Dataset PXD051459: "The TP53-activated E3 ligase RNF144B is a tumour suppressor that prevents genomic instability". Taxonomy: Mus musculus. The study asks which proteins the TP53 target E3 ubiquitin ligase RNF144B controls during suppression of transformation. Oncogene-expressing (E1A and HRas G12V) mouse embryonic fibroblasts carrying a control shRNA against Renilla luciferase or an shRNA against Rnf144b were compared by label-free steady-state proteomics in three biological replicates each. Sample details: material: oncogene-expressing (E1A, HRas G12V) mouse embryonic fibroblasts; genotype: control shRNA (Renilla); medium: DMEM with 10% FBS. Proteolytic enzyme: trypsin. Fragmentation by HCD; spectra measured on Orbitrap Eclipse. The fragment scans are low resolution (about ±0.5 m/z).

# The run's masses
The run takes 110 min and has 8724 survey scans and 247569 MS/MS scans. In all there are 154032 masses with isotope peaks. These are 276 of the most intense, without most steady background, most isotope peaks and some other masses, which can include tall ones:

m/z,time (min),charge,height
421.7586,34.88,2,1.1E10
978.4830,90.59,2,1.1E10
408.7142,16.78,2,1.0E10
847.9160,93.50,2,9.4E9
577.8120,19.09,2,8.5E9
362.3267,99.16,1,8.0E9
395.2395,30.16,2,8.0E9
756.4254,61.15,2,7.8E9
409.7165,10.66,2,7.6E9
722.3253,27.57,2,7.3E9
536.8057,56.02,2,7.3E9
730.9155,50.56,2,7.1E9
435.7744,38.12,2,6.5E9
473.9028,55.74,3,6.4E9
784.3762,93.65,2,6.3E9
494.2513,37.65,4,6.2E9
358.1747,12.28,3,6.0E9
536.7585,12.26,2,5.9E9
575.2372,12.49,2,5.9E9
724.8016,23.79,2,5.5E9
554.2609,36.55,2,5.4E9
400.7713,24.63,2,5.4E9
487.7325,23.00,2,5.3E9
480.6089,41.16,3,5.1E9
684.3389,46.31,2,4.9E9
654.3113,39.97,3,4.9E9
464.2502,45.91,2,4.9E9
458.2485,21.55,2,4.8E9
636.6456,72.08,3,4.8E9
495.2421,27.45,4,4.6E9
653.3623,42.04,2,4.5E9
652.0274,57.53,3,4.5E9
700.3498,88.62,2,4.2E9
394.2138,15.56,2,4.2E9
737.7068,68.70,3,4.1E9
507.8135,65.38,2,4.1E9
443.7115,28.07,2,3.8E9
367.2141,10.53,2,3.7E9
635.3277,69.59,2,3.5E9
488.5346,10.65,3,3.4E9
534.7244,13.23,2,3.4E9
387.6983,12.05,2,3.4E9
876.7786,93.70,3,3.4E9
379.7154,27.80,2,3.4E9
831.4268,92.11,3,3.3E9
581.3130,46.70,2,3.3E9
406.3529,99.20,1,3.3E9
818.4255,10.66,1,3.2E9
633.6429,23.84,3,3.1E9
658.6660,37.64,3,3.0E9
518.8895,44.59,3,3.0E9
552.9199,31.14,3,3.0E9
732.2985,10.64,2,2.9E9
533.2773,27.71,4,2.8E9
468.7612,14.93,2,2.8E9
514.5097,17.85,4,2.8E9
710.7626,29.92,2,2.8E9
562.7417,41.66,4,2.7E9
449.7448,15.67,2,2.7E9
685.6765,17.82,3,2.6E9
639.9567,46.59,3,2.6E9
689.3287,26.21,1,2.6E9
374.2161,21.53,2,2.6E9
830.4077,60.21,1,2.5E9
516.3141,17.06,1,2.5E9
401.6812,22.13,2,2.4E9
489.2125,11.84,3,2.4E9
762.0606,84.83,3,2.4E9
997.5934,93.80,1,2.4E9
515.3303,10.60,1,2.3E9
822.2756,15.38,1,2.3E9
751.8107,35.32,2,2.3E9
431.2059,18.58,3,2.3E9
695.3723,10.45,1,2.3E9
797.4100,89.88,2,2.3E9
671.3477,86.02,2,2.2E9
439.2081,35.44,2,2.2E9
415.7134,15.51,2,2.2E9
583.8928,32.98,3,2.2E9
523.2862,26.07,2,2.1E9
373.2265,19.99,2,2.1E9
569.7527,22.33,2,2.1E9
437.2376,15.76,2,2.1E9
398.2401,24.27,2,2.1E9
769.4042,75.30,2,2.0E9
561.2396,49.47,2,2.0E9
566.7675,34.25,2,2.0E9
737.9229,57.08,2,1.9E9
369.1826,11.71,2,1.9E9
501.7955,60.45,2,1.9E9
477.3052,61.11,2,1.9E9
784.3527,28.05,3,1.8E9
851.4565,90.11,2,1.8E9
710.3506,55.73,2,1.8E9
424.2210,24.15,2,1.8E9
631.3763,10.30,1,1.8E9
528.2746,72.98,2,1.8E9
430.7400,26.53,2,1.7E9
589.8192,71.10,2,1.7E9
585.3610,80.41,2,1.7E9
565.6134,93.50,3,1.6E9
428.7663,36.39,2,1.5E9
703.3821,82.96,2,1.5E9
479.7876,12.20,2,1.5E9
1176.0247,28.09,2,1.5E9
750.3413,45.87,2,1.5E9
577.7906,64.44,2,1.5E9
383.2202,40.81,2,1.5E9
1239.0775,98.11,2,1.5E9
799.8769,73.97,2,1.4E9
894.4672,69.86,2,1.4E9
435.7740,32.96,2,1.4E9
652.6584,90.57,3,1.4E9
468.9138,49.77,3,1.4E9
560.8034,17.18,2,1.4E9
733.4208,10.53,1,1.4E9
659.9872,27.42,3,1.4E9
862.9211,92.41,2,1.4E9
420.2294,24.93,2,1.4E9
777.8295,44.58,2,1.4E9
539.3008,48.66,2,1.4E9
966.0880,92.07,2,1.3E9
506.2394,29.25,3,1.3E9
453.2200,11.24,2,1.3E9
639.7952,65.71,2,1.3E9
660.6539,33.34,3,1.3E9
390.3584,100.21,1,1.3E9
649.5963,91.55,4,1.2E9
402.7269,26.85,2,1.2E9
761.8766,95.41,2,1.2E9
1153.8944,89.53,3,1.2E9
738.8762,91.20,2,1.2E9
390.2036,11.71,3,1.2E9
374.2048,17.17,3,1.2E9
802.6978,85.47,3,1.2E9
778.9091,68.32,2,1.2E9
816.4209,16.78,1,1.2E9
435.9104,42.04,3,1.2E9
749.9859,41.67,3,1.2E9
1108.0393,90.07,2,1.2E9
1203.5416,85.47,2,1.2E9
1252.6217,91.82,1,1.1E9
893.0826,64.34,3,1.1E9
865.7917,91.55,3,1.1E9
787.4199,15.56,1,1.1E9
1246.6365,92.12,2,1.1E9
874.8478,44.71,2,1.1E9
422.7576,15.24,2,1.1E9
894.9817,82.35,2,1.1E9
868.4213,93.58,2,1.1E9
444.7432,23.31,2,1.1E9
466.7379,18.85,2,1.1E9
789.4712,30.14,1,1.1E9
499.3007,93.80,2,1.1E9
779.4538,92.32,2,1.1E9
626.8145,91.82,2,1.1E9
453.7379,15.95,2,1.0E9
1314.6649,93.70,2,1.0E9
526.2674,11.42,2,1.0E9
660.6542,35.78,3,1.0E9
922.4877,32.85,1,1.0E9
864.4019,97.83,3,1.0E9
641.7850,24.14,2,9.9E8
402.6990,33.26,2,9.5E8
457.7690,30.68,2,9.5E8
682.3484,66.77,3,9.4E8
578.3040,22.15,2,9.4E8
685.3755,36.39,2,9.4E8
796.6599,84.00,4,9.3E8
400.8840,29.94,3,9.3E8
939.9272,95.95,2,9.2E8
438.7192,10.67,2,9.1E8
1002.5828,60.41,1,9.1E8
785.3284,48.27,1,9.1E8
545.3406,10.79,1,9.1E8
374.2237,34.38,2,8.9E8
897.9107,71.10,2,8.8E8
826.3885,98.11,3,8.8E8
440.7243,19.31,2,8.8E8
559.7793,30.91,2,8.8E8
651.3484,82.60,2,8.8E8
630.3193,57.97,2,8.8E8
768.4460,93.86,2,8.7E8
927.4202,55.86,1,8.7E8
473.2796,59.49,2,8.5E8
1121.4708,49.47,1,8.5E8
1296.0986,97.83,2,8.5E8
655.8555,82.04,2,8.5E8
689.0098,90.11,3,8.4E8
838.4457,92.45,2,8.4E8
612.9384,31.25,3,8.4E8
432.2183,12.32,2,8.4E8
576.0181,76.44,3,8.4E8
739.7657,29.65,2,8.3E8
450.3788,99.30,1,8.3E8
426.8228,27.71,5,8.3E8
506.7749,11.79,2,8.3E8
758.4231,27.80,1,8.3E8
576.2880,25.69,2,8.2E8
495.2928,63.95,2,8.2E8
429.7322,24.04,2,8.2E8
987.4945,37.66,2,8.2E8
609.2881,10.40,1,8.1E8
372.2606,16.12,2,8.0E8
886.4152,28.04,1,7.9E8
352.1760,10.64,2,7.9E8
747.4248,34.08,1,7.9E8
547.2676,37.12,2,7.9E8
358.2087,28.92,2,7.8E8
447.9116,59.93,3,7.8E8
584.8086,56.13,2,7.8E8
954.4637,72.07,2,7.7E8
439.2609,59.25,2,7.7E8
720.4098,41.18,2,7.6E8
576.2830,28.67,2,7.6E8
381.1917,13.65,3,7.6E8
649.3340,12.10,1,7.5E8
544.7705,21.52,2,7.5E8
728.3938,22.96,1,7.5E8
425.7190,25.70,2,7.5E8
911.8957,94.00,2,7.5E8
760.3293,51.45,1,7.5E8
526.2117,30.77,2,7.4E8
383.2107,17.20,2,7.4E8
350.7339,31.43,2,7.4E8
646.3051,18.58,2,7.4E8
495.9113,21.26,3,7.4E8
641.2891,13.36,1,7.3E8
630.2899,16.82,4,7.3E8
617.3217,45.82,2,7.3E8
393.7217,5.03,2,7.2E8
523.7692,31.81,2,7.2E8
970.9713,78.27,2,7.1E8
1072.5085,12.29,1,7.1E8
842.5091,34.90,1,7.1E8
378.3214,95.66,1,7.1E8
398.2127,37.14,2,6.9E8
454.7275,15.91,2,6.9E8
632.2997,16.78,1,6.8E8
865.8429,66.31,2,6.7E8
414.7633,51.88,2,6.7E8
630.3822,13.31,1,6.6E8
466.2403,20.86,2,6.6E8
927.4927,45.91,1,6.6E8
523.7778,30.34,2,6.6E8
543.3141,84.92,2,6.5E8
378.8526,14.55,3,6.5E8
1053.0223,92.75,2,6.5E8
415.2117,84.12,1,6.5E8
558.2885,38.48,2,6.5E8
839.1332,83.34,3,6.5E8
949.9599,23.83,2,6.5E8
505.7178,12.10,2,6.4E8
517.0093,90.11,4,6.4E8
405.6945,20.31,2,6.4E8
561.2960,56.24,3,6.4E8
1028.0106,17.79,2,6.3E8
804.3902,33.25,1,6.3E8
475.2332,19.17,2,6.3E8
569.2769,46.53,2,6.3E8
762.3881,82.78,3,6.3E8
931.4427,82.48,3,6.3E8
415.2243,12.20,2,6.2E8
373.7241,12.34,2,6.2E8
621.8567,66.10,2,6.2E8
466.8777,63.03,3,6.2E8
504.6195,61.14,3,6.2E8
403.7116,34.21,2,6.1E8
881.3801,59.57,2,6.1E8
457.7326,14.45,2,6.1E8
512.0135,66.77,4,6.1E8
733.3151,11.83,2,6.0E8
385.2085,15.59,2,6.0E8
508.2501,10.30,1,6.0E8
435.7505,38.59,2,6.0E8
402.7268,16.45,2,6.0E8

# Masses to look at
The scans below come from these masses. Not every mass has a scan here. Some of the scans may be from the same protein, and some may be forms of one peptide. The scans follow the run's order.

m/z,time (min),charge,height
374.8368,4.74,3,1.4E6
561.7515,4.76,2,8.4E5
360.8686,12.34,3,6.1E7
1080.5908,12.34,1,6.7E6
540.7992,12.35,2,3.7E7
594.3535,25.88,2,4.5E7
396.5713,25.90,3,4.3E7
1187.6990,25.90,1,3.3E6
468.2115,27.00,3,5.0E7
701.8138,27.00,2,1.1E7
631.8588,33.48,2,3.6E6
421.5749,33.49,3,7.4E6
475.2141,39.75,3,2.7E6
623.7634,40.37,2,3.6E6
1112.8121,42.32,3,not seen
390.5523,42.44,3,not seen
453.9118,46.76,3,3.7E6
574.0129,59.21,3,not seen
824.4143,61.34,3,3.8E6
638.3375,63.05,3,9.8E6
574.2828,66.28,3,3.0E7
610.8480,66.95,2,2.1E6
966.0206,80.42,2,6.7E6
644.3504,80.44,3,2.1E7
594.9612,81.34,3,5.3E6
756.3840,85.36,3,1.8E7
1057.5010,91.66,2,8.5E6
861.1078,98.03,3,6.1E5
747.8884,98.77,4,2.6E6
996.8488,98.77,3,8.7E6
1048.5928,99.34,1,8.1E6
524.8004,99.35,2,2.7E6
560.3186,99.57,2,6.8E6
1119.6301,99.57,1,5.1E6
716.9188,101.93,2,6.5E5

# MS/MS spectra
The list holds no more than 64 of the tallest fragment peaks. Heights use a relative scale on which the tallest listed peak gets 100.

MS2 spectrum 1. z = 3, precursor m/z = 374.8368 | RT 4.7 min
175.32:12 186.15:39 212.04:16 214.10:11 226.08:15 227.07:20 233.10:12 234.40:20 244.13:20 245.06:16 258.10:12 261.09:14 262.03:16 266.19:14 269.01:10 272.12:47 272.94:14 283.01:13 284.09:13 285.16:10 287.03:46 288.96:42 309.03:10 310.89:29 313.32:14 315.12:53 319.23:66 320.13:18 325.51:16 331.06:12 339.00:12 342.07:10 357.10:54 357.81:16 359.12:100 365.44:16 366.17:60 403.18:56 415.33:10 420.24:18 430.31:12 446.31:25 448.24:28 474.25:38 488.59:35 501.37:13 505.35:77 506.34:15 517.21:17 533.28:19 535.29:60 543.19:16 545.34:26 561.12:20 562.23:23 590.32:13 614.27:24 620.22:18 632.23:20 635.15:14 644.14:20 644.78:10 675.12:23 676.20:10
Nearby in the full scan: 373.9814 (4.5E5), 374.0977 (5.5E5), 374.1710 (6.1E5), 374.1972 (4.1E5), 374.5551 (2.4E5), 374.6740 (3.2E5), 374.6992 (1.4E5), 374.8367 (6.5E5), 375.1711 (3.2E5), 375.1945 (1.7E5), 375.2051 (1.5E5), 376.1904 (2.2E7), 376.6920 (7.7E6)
Best hit: RDMASNEGSR
Confidence: 99%
Identified fragments:
244.13,a2 or y2-H2O
272.12,b2
319.23,y3
403.18,b3
448.24,y4
474.25,b4
562.23,y5

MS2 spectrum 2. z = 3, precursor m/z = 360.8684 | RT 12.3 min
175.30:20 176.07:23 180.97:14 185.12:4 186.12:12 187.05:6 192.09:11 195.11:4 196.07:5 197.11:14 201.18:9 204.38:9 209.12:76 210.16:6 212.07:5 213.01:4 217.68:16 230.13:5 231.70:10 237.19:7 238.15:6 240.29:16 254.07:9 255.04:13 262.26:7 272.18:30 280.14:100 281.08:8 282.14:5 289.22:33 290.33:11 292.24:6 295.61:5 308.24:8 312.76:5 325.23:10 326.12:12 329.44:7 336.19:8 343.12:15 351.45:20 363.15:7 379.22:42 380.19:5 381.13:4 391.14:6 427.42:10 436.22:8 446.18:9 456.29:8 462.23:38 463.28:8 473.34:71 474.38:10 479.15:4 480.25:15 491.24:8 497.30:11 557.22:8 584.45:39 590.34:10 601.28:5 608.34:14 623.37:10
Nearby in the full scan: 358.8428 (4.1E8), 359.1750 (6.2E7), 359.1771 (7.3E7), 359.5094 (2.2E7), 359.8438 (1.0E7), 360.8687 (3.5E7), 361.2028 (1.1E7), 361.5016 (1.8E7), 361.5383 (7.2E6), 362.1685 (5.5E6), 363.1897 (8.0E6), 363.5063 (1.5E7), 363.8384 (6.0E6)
Best hit: AHAVTQLANR
Confidence: 99%
Identified fragments:
209.12,b2
237.19,y4 2+
272.18,y2-NH3
280.14,b3
289.22,y2
379.22,b4
380.19,b4 isotope
456.29,y4-NH3
462.23,b5-H2O
463.28,b5-H2O isotope
473.34,y4
474.38,y4 isotope
480.25,b5
590.34,b6-H2O
601.28,y5
608.34,b6

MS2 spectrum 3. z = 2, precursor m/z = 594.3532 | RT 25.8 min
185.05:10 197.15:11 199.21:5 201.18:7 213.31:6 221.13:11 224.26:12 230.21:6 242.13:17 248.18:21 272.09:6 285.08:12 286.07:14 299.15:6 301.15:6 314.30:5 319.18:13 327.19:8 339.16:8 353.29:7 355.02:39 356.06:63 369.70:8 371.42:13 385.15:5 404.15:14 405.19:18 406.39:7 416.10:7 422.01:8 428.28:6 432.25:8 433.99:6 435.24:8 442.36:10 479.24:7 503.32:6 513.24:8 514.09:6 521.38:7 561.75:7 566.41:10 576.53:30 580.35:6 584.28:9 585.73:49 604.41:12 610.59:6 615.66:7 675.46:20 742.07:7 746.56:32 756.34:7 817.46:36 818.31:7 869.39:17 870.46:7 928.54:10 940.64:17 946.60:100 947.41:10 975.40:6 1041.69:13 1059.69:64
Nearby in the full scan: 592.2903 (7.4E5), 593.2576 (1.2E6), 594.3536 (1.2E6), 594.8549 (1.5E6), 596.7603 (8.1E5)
Best hit: KLEAAATALATK
Confidence: 99%
Identified fragments:
224.26,b2-H2O
230.21,y2-H2O
242.13,b2
248.18,y2
301.15,y3-H2O
319.18,y3
353.29,b3-H2O
371.42,b3
432.25,y4
442.36,b4
503.32,y5
513.24,b5
566.41,b6-H2O
584.28,b6
585.73,precursor-H2O 2+
604.41,y6
675.46,y7
746.56,y8
756.34,b8
817.46,y9
818.31,y9 isotope
928.54,y10-H2O
940.64,b10
946.60,y10
947.41,y10 isotope
1041.69,b11
1059.69,y11

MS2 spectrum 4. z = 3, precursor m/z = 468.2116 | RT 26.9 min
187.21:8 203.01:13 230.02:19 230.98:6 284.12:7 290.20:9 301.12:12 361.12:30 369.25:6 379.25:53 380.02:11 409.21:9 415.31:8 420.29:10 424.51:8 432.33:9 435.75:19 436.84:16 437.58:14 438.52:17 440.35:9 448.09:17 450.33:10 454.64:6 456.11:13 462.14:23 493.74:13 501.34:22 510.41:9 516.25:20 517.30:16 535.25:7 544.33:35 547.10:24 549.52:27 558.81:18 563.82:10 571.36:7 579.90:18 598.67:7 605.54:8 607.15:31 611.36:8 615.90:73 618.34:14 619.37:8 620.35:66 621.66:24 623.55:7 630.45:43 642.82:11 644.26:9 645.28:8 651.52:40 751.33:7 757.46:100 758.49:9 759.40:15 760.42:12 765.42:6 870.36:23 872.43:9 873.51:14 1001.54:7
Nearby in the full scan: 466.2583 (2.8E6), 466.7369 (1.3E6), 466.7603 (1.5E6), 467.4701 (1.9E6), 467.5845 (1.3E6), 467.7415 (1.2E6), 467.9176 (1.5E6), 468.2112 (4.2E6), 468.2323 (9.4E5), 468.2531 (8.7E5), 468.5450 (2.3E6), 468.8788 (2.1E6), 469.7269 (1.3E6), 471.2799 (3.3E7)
Best hit: TANDMIHAENMR
Confidence: 99%
Identified fragments:
379.25,y6 2+
420.29,y3
435.75,y7 2+
501.34,y8 2+
516.25,b5-NH3
549.52,b10 2+ or y4
558.81,y9 2+
615.90,y10 2+
620.35,y5
651.52,y11 2+
757.46,y6
758.49,y6 isotope
765.42,b7-H2O
870.36,y7
1001.54,y8

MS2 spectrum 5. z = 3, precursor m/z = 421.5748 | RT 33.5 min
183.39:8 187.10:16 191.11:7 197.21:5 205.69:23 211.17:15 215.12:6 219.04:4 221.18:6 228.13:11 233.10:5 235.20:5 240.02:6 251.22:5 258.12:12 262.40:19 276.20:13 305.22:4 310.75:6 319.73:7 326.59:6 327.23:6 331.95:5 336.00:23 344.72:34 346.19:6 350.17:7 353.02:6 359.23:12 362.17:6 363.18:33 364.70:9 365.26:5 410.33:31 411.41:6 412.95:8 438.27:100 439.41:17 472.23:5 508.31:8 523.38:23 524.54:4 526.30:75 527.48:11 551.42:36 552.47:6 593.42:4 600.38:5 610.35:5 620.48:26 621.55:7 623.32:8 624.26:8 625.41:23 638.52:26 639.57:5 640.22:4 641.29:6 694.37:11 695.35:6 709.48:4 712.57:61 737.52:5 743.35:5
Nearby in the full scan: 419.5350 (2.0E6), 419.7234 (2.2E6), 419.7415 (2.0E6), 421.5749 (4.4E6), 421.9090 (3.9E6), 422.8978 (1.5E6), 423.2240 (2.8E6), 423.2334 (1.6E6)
Best hit: ARPLISVYSEK
Confidence: 99%
Identified fragments:
211.17,b2-NH3
228.13,b2
258.12,y2-H2O
276.20,y2
319.73,b6 2+
346.19,y3-NH3
363.18,y3
410.33,a4
438.27,b4
439.41,b4 isotope
508.31,y4-H2O
526.30,y4
527.48,y4 isotope
551.42,b5
552.47,b5 isotope
625.41,y5
638.52,b6
639.57,b6 isotope
694.37,y6-H2O
712.57,y6
737.52,b7

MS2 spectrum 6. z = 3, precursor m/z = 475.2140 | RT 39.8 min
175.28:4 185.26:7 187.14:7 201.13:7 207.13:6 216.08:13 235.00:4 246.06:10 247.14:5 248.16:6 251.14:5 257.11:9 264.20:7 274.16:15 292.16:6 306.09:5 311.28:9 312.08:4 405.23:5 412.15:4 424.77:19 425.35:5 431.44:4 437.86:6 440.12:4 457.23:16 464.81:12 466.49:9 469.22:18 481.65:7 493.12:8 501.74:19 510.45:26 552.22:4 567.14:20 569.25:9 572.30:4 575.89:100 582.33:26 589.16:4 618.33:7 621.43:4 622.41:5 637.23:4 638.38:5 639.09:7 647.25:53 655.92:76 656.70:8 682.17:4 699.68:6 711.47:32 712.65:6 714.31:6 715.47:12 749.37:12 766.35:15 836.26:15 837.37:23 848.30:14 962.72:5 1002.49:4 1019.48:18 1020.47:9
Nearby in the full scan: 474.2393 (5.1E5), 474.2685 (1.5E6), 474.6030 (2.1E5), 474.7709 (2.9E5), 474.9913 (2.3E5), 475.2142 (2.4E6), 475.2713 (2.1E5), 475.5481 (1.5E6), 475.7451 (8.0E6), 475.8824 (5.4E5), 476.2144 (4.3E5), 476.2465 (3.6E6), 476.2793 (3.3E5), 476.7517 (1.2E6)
Best hit: LC[Carbamidomethyl]MGNHELYMR
Confidence: 99%
Identified fragments:
246.06,a2
257.11,b2-NH3
274.16,b2
306.09,y2
405.23,b3
424.77,y6 2+
469.22,y3
481.65,y7 2+
510.45,y8 2+
575.89,y9 2+
582.33,y4
647.25,y10-H2O 2+ or y10-NH3 2+
655.92,y10 2+
711.47,y5
712.65,y5 isotope
848.30,y6
1002.49,y8-NH3
1019.48,y8
1020.47,y8 isotope

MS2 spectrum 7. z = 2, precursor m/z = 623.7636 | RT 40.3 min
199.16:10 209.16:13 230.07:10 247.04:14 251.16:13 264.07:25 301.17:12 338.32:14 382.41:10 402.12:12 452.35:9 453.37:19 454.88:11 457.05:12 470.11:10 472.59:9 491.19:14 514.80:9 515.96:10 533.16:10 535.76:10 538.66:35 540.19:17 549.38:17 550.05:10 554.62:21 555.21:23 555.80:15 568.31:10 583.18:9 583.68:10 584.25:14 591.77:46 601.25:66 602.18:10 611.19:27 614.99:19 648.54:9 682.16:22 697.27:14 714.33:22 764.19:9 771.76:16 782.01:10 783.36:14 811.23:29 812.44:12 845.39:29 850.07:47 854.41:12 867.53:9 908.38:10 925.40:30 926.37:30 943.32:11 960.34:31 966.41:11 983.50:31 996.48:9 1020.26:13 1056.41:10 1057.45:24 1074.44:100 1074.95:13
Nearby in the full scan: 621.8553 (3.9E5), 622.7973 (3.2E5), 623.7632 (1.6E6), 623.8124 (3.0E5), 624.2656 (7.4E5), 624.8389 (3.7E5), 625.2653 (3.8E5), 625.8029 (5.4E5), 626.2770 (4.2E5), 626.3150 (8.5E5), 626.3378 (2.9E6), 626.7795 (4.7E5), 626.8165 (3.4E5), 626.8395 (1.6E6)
Relative to scan 4, the neutral mass is about 156.10 Da lighter. Shifted by that mass, divided by the ion's charge: that scan's y3 to 264.07 (y2 here), y6 to 601.25 (y5 here), y6 2+ to 301.17 (y5 2+ here), y7 to 714.33 (y6 here), y8 to 845.39 (y7 here).
Best hit: TANDMIHAENM
Confidence: 99%
Identified fragments:
247.04,y2-NH3
264.07,y2
301.17,y5 2+
402.12,b4
533.16,b5
584.25,y5-NH3
601.25,y5
602.18,y5 isotope
614.99,precursor-H2O 2+
697.27,y6-NH3
714.33,y6
783.36,b7
845.39,y7
854.41,b8
960.34,y8
966.41,b9-NH3
983.50,b9
1056.41,y9-H2O
1057.45,y9-NH3
1074.44,y9

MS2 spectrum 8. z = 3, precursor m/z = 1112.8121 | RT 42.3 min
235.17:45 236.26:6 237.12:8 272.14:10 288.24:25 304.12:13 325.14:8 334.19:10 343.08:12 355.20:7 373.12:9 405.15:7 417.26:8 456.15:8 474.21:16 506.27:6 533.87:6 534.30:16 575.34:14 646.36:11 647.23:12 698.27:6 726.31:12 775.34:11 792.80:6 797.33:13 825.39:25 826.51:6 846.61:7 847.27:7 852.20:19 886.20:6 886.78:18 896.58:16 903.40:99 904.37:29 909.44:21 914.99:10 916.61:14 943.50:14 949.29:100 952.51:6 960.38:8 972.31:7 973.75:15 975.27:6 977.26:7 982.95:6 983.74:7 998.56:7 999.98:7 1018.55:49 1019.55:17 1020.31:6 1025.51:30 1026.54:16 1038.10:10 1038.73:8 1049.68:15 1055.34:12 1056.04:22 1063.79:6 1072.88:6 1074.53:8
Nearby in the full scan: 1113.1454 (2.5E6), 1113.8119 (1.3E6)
Best hit: TAMSTPHVAEPAENEHDEQDEN[Deamidated]GAEASAELR
Confidence: 90%
Identified fragments:
288.24,y2
304.12,b3
373.12,b4-H2O
417.26,y3
474.21,b5-H2O
575.34,y5
646.36,y6
726.31,b7
775.34,y7
825.39,b8
826.51,b8 isotope
852.20,b16 2+
886.78,y16 2+
896.58,b9
903.40,y9
904.37,y9 isotope
909.44,b17 2+
949.29,y26 3+
1018.55,y10
1019.55,y10 isotope
1025.51,b10
1026.54,b10 isotope
1038.10,b19 2+

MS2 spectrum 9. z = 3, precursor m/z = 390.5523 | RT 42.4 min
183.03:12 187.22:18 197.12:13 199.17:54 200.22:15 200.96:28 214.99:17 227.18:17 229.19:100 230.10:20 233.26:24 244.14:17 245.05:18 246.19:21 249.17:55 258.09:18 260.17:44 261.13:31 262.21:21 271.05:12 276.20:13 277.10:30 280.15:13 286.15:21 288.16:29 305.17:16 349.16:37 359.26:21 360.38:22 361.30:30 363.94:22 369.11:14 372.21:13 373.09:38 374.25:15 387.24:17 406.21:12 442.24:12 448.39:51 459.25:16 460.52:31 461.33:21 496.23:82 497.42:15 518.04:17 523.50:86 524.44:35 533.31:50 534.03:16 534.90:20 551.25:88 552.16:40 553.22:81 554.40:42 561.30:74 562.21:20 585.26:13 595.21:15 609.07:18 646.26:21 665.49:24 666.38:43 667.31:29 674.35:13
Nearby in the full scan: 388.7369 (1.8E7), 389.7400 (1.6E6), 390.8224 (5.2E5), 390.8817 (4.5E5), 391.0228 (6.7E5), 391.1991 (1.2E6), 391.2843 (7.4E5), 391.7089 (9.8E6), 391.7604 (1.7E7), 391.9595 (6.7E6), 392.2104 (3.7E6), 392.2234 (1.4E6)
Best hit: RYAGLLFSSR
Confidence: 99%
Identified fragments:
305.17,y5 2+
349.16,y3
448.39,b4
496.23,y4
497.42,y4 isotope
561.30,b5
562.21,b5 isotope
674.35,b6

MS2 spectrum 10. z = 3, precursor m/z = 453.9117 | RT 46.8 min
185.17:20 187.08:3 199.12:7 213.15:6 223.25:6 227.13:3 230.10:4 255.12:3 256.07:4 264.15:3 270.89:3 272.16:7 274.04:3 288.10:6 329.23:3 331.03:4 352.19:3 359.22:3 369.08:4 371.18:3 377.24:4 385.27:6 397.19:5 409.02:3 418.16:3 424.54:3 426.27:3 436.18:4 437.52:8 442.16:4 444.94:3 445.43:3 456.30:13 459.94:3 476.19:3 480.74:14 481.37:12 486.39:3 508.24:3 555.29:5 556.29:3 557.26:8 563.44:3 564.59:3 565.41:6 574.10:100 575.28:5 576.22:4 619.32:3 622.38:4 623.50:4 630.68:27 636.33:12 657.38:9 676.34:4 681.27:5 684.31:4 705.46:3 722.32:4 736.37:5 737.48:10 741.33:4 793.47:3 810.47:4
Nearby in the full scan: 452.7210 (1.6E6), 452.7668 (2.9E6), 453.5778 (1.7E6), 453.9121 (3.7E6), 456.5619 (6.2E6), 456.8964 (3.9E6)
Best hit: MRPGLEGYALPR
Confidence: 90%
Identified fragments:
272.16,y2
288.10,b2
442.16,b4
456.30,y4
555.29,b5
619.32,y5
676.34,y6
684.31,b6
741.33,b7

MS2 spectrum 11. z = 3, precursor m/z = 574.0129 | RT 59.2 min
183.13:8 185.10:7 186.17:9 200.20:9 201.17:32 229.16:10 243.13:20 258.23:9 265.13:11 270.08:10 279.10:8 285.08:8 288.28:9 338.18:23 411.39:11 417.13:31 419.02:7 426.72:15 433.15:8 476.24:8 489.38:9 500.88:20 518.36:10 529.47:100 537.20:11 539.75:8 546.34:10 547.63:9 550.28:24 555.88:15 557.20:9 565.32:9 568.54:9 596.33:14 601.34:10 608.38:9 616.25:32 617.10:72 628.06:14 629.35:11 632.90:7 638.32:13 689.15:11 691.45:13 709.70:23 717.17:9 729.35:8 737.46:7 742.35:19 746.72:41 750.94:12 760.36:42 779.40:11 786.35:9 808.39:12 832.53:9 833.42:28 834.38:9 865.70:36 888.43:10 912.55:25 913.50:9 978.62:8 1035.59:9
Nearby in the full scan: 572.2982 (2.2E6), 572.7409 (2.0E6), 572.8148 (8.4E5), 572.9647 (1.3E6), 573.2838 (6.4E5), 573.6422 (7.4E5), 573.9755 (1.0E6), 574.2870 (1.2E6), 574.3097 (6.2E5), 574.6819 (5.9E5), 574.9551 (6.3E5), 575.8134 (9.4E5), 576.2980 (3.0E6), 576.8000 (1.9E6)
Best hit: ARPLVATVGLNVPASVR
Confidence: 99%
Identified fragments:
200.20,a2
433.15,b9 2+
529.47,y5
537.20,b5
557.20,y11 2+
596.33,b12 2+
608.38,b6
632.90,y13-H2O 2+
691.45,b7-H2O
742.35,y7
746.72,y15 2+
808.39,b8
865.70,b9
912.55,y9
913.50,y9 isotope
978.62,b10

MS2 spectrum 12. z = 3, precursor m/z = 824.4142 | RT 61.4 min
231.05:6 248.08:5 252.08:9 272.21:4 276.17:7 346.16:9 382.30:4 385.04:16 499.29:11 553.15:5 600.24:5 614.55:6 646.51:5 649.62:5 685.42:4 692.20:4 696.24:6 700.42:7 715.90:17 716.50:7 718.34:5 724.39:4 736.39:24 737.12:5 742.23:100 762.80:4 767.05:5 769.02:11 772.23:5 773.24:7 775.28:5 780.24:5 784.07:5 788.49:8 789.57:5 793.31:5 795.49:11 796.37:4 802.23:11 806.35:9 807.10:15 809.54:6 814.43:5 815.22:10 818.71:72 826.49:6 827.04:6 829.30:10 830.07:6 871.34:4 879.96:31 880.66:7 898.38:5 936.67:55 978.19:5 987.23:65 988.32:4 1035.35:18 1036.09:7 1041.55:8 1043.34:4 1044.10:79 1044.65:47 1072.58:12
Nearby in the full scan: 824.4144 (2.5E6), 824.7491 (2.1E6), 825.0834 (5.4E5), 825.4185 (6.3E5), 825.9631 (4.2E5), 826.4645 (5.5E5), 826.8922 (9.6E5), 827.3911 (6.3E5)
Best hit: SC[Carbamidomethyl]HNTLTNIAMRPGLEGYALPR
Confidence: 99%
Identified fragments:
248.08,b2
272.21,y2
385.04,b3
499.29,b4
600.24,b5
700.42,b12 2+
715.90,y13 2+
736.39,y20-H2O 3+ or y20-NH3 3+
742.23,y20 3+
788.49,y7-NH3
789.57,y7-NH3 isotope
795.49,y21 3+
814.43,b7
818.71,precursor-H2O 3+
829.30,y15 2+
879.96,y16 2+
936.67,y17 2+
987.23,y18 2+
1041.55,b9
1044.10,y19 2+ or b19 2+
1072.58,y10

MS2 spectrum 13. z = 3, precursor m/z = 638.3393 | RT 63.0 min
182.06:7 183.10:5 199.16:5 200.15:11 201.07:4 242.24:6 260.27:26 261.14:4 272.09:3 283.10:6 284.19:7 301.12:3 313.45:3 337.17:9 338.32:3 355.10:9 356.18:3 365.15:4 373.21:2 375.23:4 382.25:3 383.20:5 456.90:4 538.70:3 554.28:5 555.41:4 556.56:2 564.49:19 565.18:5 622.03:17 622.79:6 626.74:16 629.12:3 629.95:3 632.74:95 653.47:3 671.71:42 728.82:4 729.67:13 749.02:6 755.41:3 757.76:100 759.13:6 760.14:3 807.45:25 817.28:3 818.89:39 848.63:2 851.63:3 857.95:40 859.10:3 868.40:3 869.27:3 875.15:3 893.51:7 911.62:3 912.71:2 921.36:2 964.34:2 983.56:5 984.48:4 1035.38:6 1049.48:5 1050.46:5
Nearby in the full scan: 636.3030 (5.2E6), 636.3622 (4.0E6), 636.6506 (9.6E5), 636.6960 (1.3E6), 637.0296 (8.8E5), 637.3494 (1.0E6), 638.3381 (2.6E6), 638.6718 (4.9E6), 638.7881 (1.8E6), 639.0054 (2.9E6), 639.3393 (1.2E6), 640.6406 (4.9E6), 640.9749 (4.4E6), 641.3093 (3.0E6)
Best hit: QATVGDVN[Deamidated]TDRPGLLDLK
Confidence: 90%
Identified fragments:
200.15,b2
260.27,y2
284.19,b3-NH3
301.12,b3
337.17,y9-H2O 3+
375.23,y3
382.25,b4-H2O
383.20,b4-NH3
554.28,b6-H2O
564.49,y10 2+
622.03,y11 2+
632.74,precursor-H2O 3+
653.47,b7-H2O
671.71,y12 2+
755.41,y7
757.76,y14 2+
818.89,b16-H2O 2+ or b16-NH3 2+
857.95,y16 2+
911.62,y8

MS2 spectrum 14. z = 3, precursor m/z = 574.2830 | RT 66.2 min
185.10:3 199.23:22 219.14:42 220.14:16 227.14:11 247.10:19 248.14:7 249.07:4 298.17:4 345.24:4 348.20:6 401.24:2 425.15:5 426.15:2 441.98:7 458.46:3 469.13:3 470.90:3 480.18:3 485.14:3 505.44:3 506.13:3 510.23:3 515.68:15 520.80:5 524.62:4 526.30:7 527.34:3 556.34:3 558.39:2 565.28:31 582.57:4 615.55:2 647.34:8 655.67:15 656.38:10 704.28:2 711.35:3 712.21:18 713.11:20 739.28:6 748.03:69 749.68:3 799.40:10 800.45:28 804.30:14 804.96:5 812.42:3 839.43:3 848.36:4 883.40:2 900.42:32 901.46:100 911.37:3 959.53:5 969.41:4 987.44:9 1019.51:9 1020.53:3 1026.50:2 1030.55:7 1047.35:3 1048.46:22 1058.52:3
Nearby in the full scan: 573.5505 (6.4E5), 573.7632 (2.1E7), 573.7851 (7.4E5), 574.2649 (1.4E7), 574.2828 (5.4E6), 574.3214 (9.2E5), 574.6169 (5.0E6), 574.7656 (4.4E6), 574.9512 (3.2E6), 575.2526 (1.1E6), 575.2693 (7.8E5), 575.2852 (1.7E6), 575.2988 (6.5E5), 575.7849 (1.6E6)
Compared with scan 6, the neutral mass is about 297.21 Da heavier. Shared peaks include scan 6's y3, y5, y6, y8, y8 2+ and y10 2+.
Best hit: ILALC[Carbamidomethyl]MGNHELYMR
Confidence: 99%
Identified fragments:
199.23,a2
227.14,b2
298.17,b3
469.13,y3
510.23,y8 2+
565.28,y4-NH3
655.67,y10 2+
711.35,y5
712.21,y11 2+
748.03,y12 2+
804.30,y13 2+
848.36,y6
1019.51,y8
1020.53,y8 isotope

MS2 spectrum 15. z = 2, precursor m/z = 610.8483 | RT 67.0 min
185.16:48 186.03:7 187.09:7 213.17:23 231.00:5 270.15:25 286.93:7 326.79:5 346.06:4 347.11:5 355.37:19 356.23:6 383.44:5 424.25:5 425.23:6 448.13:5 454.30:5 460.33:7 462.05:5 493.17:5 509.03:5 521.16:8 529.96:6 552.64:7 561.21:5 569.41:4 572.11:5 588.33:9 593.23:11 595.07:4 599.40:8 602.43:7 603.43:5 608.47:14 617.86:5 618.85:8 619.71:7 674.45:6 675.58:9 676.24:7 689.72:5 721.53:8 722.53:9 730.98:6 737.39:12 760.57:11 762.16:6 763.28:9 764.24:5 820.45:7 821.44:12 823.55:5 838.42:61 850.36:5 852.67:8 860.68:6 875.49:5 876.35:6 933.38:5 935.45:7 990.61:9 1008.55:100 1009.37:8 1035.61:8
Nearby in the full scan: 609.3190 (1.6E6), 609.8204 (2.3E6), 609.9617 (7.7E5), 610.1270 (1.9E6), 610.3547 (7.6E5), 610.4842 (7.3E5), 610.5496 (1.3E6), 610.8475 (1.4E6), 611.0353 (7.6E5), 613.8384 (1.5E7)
Best hit: VLGITESFQVK
Confidence: 99%
Identified fragments:
185.16,a2
213.17,b2
270.15,b3
355.37,a4
521.16,y4
608.47,y5
737.39,y6
820.45,y7-H2O
821.44,y7-NH3
838.42,y7
990.61,y9-H2O
1008.55,y9
1009.37,y9 isotope

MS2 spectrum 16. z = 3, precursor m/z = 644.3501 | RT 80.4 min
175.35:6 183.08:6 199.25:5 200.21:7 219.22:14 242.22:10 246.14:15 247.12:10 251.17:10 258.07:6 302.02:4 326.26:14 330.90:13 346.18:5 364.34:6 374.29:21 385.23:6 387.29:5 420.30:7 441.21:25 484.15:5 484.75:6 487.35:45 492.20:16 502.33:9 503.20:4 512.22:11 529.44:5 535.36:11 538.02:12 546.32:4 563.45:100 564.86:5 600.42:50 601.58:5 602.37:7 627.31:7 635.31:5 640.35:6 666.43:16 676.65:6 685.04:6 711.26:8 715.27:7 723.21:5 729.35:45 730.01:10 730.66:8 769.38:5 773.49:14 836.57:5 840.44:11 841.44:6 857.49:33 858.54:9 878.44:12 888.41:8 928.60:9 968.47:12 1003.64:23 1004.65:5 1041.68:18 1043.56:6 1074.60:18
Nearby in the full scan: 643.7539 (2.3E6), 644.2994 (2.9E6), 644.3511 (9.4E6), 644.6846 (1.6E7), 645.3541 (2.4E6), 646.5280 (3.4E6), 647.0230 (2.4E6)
Best hit: HLLQAPLDDAQEILQAR
Confidence: 99%
Identified fragments:
246.14,y2
251.17,b2
330.90,b6 2+
346.18,b3-H2O
364.34,b3
374.29,y3
387.29,b7 2+
487.35,y4
492.20,b4
502.33,b9 2+
535.36,a5
538.02,b10 2+
546.32,b5-NH3
563.45,b5
600.42,y5
601.58,y5 isotope
666.43,b12 2+
685.04,y12 2+
729.35,y6
773.49,b7
857.49,y7
858.54,y7 isotope
888.41,b8 or y16-H2O 2+
928.60,y8
1003.64,b9
1004.65,b9 isotope
1043.56,y9
1074.60,b10

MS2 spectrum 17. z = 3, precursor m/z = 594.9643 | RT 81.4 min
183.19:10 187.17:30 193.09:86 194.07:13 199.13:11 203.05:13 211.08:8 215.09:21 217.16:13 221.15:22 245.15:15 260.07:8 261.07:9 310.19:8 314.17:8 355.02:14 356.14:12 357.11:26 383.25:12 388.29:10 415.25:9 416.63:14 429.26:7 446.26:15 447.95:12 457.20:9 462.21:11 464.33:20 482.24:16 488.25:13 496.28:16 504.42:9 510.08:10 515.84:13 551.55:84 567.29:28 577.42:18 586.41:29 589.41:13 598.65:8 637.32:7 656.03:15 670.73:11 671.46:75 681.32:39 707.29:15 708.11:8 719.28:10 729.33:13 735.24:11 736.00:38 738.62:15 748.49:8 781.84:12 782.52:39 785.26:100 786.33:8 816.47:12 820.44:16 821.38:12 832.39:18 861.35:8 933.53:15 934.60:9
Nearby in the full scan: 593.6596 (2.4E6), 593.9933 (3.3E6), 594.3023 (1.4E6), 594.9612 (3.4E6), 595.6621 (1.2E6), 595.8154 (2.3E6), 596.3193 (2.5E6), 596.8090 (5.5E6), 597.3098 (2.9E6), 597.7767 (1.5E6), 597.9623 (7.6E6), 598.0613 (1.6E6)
Best hit: GYSDSGDPALLHLFYK
Confidence: 99%
Identified fragments:
193.09,a2
203.05,b2-H2O
221.15,b2
310.19,y2
457.20,y3
482.24,b10 2+ or a5
510.08,b5
551.55,y9 2+
567.29,b6
637.32,y11 2+
681.32,y12 2+
707.29,y5
708.11,y5 isotope
738.62,y13 2+
781.84,y14 2+
820.44,y6
933.53,y7
934.60,y7 isotope

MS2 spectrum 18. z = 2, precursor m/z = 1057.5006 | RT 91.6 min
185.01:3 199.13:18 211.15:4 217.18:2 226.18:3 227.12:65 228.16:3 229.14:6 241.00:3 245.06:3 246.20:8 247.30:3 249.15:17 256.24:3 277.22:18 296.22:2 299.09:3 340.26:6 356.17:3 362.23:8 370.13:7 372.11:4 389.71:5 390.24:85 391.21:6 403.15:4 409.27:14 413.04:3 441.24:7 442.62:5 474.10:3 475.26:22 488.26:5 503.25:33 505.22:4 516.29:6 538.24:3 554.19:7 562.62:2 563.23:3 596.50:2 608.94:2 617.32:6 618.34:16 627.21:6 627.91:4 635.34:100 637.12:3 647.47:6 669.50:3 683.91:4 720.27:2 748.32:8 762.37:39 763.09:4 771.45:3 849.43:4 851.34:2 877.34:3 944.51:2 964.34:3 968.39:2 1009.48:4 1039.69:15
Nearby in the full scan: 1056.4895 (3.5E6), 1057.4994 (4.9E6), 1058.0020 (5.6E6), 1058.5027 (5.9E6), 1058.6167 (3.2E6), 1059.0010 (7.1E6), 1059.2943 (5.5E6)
Best hit: RVFIMDSC[Carbamidomethyl]DELIPEYLN
Confidence: 99%
Identified fragments:
229.14,y2-NH3
246.20,y2
256.24,b2
403.15,b3
409.27,y3
516.29,b4
538.24,y4
617.32,y5-H2O
618.34,y5-NH3
635.34,y5
647.47,b5
748.32,y6
762.37,b6
849.43,b7
1009.48,b8

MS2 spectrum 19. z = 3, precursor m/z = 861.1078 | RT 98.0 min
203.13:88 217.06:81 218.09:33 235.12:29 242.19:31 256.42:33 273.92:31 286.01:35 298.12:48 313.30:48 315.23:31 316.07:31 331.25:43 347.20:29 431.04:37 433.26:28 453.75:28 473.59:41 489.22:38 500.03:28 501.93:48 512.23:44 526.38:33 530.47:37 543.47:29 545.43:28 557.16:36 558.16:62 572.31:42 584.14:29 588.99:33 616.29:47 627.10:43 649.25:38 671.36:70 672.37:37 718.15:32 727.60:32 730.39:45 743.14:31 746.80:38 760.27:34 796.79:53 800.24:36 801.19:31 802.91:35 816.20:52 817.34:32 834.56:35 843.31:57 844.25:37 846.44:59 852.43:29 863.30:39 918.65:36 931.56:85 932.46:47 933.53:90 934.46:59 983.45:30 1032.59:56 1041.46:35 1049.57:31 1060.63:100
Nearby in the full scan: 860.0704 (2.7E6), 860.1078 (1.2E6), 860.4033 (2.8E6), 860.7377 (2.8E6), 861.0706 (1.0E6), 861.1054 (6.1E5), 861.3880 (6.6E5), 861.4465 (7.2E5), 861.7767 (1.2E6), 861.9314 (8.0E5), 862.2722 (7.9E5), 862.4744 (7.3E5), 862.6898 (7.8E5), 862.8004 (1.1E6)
Best hit: SPLIFLYVVDTC[Carbamidomethyl]LEEDDLQALK
Confidence: 99%
Identified fragments:
242.19,y2-H2O
298.12,b3
331.25,y3
572.31,y5
671.36,b6
672.37,b6 isotope
718.15,y12 2+
931.56,y8
932.46,y8 isotope
933.53,b8
934.46,b8 isotope
1032.59,b9
1060.63,y9

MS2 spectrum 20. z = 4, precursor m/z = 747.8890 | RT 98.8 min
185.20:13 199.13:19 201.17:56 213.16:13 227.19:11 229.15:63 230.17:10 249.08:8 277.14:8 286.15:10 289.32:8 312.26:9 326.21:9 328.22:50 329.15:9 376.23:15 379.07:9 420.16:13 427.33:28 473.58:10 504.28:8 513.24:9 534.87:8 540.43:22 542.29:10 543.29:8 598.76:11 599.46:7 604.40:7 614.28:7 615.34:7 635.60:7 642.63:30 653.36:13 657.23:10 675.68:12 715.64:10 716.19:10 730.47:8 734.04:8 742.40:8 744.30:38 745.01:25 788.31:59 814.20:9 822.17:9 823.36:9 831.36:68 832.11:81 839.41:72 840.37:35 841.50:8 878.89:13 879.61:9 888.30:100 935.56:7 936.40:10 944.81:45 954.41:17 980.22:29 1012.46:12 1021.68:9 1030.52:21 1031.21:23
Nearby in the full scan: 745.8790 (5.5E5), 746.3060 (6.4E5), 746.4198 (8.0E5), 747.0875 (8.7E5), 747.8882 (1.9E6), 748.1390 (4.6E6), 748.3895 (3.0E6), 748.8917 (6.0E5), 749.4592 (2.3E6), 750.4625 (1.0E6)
Best hit: DLVVLLFETALLSSGFSLEDPQTHSNR
Confidence: 99%
Identified fragments:
201.17,a2
229.15,b2
289.32,y2
328.22,b3
376.23,y3
427.33,b4
513.24,y4
540.43,b5
614.28,y5
642.63,y11 2+
653.36,b6
730.47,y20 3+
742.40,y6
744.30,y13 2+
788.31,y14 2+
831.36,y15 2+
839.41,y7
840.37,y7 isotope
935.56,y17-H2O 2+
944.81,y17 2+ or b18-H2O 2+
954.41,y8
980.22,y18 2+
1021.68,y19-H2O 2+
1030.52,b9 or y19 2+

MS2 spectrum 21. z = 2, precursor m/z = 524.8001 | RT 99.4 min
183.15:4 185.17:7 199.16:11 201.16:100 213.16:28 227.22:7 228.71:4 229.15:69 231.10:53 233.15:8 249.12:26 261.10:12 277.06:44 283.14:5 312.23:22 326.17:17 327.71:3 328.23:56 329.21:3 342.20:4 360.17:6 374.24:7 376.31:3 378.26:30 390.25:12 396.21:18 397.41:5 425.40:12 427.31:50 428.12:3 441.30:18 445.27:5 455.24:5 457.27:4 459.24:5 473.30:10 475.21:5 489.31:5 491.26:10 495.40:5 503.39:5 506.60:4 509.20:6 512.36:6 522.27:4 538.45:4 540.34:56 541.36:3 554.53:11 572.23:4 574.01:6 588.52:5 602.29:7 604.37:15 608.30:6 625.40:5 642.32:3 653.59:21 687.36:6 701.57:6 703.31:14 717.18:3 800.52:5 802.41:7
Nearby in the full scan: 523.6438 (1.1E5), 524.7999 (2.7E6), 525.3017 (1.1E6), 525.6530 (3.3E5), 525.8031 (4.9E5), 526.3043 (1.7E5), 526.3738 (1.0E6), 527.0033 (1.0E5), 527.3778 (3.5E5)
Compared with scan 20, this peptide measures about 1939.94 Da lighter. Shared peaks include that scan's b2, b3, b4, b5 and b6.
Best hit: DLVVLLFET
Confidence: 99%
Identified fragments:
201.16,a2
229.15,b2
231.10,y2-H2O
249.12,y2
328.23,b3
378.26,y3-H2O
396.21,y3
397.41,y3 isotope
427.31,b4
428.12,b4 isotope
491.26,y4-H2O
509.20,y4
512.36,a5
522.27,b5-H2O
540.34,b5
541.36,b5 isotope
604.37,y5-H2O
653.59,b6
800.52,b7
802.41,y7-H2O

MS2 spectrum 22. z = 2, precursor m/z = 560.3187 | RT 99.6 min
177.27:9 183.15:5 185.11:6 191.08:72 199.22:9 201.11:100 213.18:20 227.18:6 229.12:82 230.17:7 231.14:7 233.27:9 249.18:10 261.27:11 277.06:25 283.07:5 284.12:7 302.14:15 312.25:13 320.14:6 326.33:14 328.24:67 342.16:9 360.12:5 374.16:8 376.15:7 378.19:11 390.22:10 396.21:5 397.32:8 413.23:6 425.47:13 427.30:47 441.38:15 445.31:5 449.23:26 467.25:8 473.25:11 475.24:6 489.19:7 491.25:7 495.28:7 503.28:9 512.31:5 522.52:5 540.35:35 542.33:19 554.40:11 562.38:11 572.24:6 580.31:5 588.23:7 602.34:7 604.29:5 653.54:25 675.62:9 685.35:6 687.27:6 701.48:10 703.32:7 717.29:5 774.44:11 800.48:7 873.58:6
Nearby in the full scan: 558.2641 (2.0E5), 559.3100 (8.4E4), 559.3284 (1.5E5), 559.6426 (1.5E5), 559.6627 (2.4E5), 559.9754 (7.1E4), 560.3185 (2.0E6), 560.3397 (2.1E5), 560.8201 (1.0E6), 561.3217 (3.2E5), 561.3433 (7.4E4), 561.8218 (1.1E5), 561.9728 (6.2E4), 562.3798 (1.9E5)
Relative to scan 21, this peptide measures about 71.04 Da heavier. Shared peaks include scan 21's b2, b3, b4, b5, b6 and b7. Moved by the same mass: that scan's y2 to 320.14 (y3 here), y3 to 467.25 (y4 here), y4 to 580.31 (y5 here).
Best hit: DLVVLLFETA
Confidence: 99%
Identified fragments:
191.08,y2
201.11,a2
229.12,b2
302.14,y3-H2O
320.14,y3
328.24,b3
427.30,b4
449.23,y4-H2O
467.25,y4
540.35,b5
580.31,y5
653.54,b6
774.44,y7-H2O
800.48,b7
873.58,y8-H2O

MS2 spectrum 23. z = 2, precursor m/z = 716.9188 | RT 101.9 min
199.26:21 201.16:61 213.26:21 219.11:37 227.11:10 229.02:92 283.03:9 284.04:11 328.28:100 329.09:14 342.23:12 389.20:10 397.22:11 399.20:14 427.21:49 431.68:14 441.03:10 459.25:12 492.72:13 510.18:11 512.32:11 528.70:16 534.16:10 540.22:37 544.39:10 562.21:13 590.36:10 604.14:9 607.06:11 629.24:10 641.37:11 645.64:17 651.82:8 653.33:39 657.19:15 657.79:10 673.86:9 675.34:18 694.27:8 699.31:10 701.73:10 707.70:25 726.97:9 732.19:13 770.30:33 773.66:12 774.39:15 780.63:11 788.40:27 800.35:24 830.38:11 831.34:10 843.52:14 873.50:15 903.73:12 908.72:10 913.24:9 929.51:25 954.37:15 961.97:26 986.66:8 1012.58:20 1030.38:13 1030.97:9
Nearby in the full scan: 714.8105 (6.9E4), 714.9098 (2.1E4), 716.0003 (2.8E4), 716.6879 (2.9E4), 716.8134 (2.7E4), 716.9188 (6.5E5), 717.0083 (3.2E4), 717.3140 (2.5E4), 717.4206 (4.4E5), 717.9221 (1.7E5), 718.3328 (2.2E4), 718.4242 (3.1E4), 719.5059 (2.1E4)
Compared with scan 22, this peptide measures about 313.20 Da heavier. Shared peaks include that scan's b2, b3, b4, b5, b6 and b7.
Best hit: DLVVLLFETALLS
Confidence: 99%
Identified fragments:
201.16,a2
219.11,y2
229.02,b2
328.28,b3
399.20,a4
427.21,b4
512.32,a5
540.22,b5
653.33,b6
800.35,b7
929.51,b8
1012.58,b9-H2O

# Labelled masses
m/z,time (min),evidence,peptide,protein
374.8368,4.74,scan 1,RDMASNEGSR,Rbm10
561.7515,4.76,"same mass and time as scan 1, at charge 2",RDMASNEGSR,Rbm10
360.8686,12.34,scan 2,AHAVTQLANR,Cct2
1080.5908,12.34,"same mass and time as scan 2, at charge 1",AHAVTQLANR,Cct2
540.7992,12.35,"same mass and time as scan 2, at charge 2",AHAVTQLANR,Cct2
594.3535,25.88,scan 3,KLEAAATALATK,Rpl4
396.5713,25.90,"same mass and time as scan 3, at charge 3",KLEAAATALATK,Rpl4
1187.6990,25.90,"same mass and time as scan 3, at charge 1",KLEAAATALATK,Rpl4
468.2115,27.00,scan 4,TANDMIHAENMR,Msn
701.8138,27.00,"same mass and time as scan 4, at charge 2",TANDMIHAENMR,Msn
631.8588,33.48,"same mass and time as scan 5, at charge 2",ARPLISVYSEK,Rpl4
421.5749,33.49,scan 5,ARPLISVYSEK,Rpl4
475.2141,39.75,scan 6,LC[Carbamidomethyl]MGNHELYMR,Msn (or a close relative)
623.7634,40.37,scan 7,TANDMIHAENM,Msn
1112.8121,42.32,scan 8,TAMSTPHVAEPAENEHDEQDEN[Deamidated]GAEASAELR,Msn
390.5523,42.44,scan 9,RYAGLLFSSR,Pold1
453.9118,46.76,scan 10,MRPGLEGYALPR,Mcm5
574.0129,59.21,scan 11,ARPLVATVGLNVPASVR,Uqcrfs1
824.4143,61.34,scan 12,SC[Carbamidomethyl]HNTLTNIAMRPGLEGYALPR,Mcm5
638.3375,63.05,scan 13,QATVGDVN[Deamidated]TDRPGLLDLK,Dbi
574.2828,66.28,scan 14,ILALC[Carbamidomethyl]MGNHELYMR,Msn (or a close relative)
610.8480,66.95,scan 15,VLGITESFQVK,Cct2
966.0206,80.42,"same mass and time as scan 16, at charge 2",HLLQAPLDDAQEILQAR,Sec23b
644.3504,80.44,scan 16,HLLQAPLDDAQEILQAR,Sec23b
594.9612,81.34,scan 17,GYSDSGDPALLHLFYK,Renbp
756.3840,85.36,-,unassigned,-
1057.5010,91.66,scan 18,RVFIMDSC[Carbamidomethyl]DELIPEYLN,Hsp90ab1
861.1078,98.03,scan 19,SPLIFLYVVDTC[Carbamidomethyl]LEEDDLQALK,Sec23b
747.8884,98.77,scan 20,DLVVLLFETALLSSGFSLEDPQTHSNR,Hsp90ab1
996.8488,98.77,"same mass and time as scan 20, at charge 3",DLVVLLFETALLSSGFSLEDPQTHSNR,Hsp90ab1
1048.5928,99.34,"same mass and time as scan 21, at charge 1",DLVVLLFET,Hsp90ab1
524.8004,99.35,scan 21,DLVVLLFET,Hsp90ab1
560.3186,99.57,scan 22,DLVVLLFETA,Hsp90ab1
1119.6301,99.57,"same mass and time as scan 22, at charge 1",DLVVLLFETA,Hsp90ab1
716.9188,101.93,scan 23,DLVVLLFETALLS,Hsp90ab1

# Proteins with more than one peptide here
- Scans 2 and 15: 2 peptides of T-complex protein 1 subunit beta (Cct2, P80314). These scans cover residues 418-427 and 490-500 of its 535 residues.
- Scans 3 and 5: 2 peptides of Large ribosomal subunit protein uL4 (Rpl4, Q9D8E6). These scans cover residues 4-14 and 353-364 of its 419 residues.
- Scans 4, 6, 7, 8 and 14: 5 peptides of Moesin (Msn, P26041). These scans cover residues 280-293, 465-495 and 539-550 of its 577 residues. 2 of the peptides could also come from a close relative.
- Scans 10 and 12: 2 peptides of DNA replication licensing factor MCM5 (Mcm5, P49718). These scans cover residues 174-195 of its 734 residues.
- Scans 16 and 19: 2 peptides of Protein transport protein Sec23B (Sec23b, Q9D662). These scans cover residues 127-148 and 685-701 of its 767 residues.
- Scans 18, 20, 21, 22 and 23: 5 peptides of Heat shock protein HSP 90-beta (Hsp90ab1, P11499). These scans cover residues 359-375 and 653-679 of its 724 residues.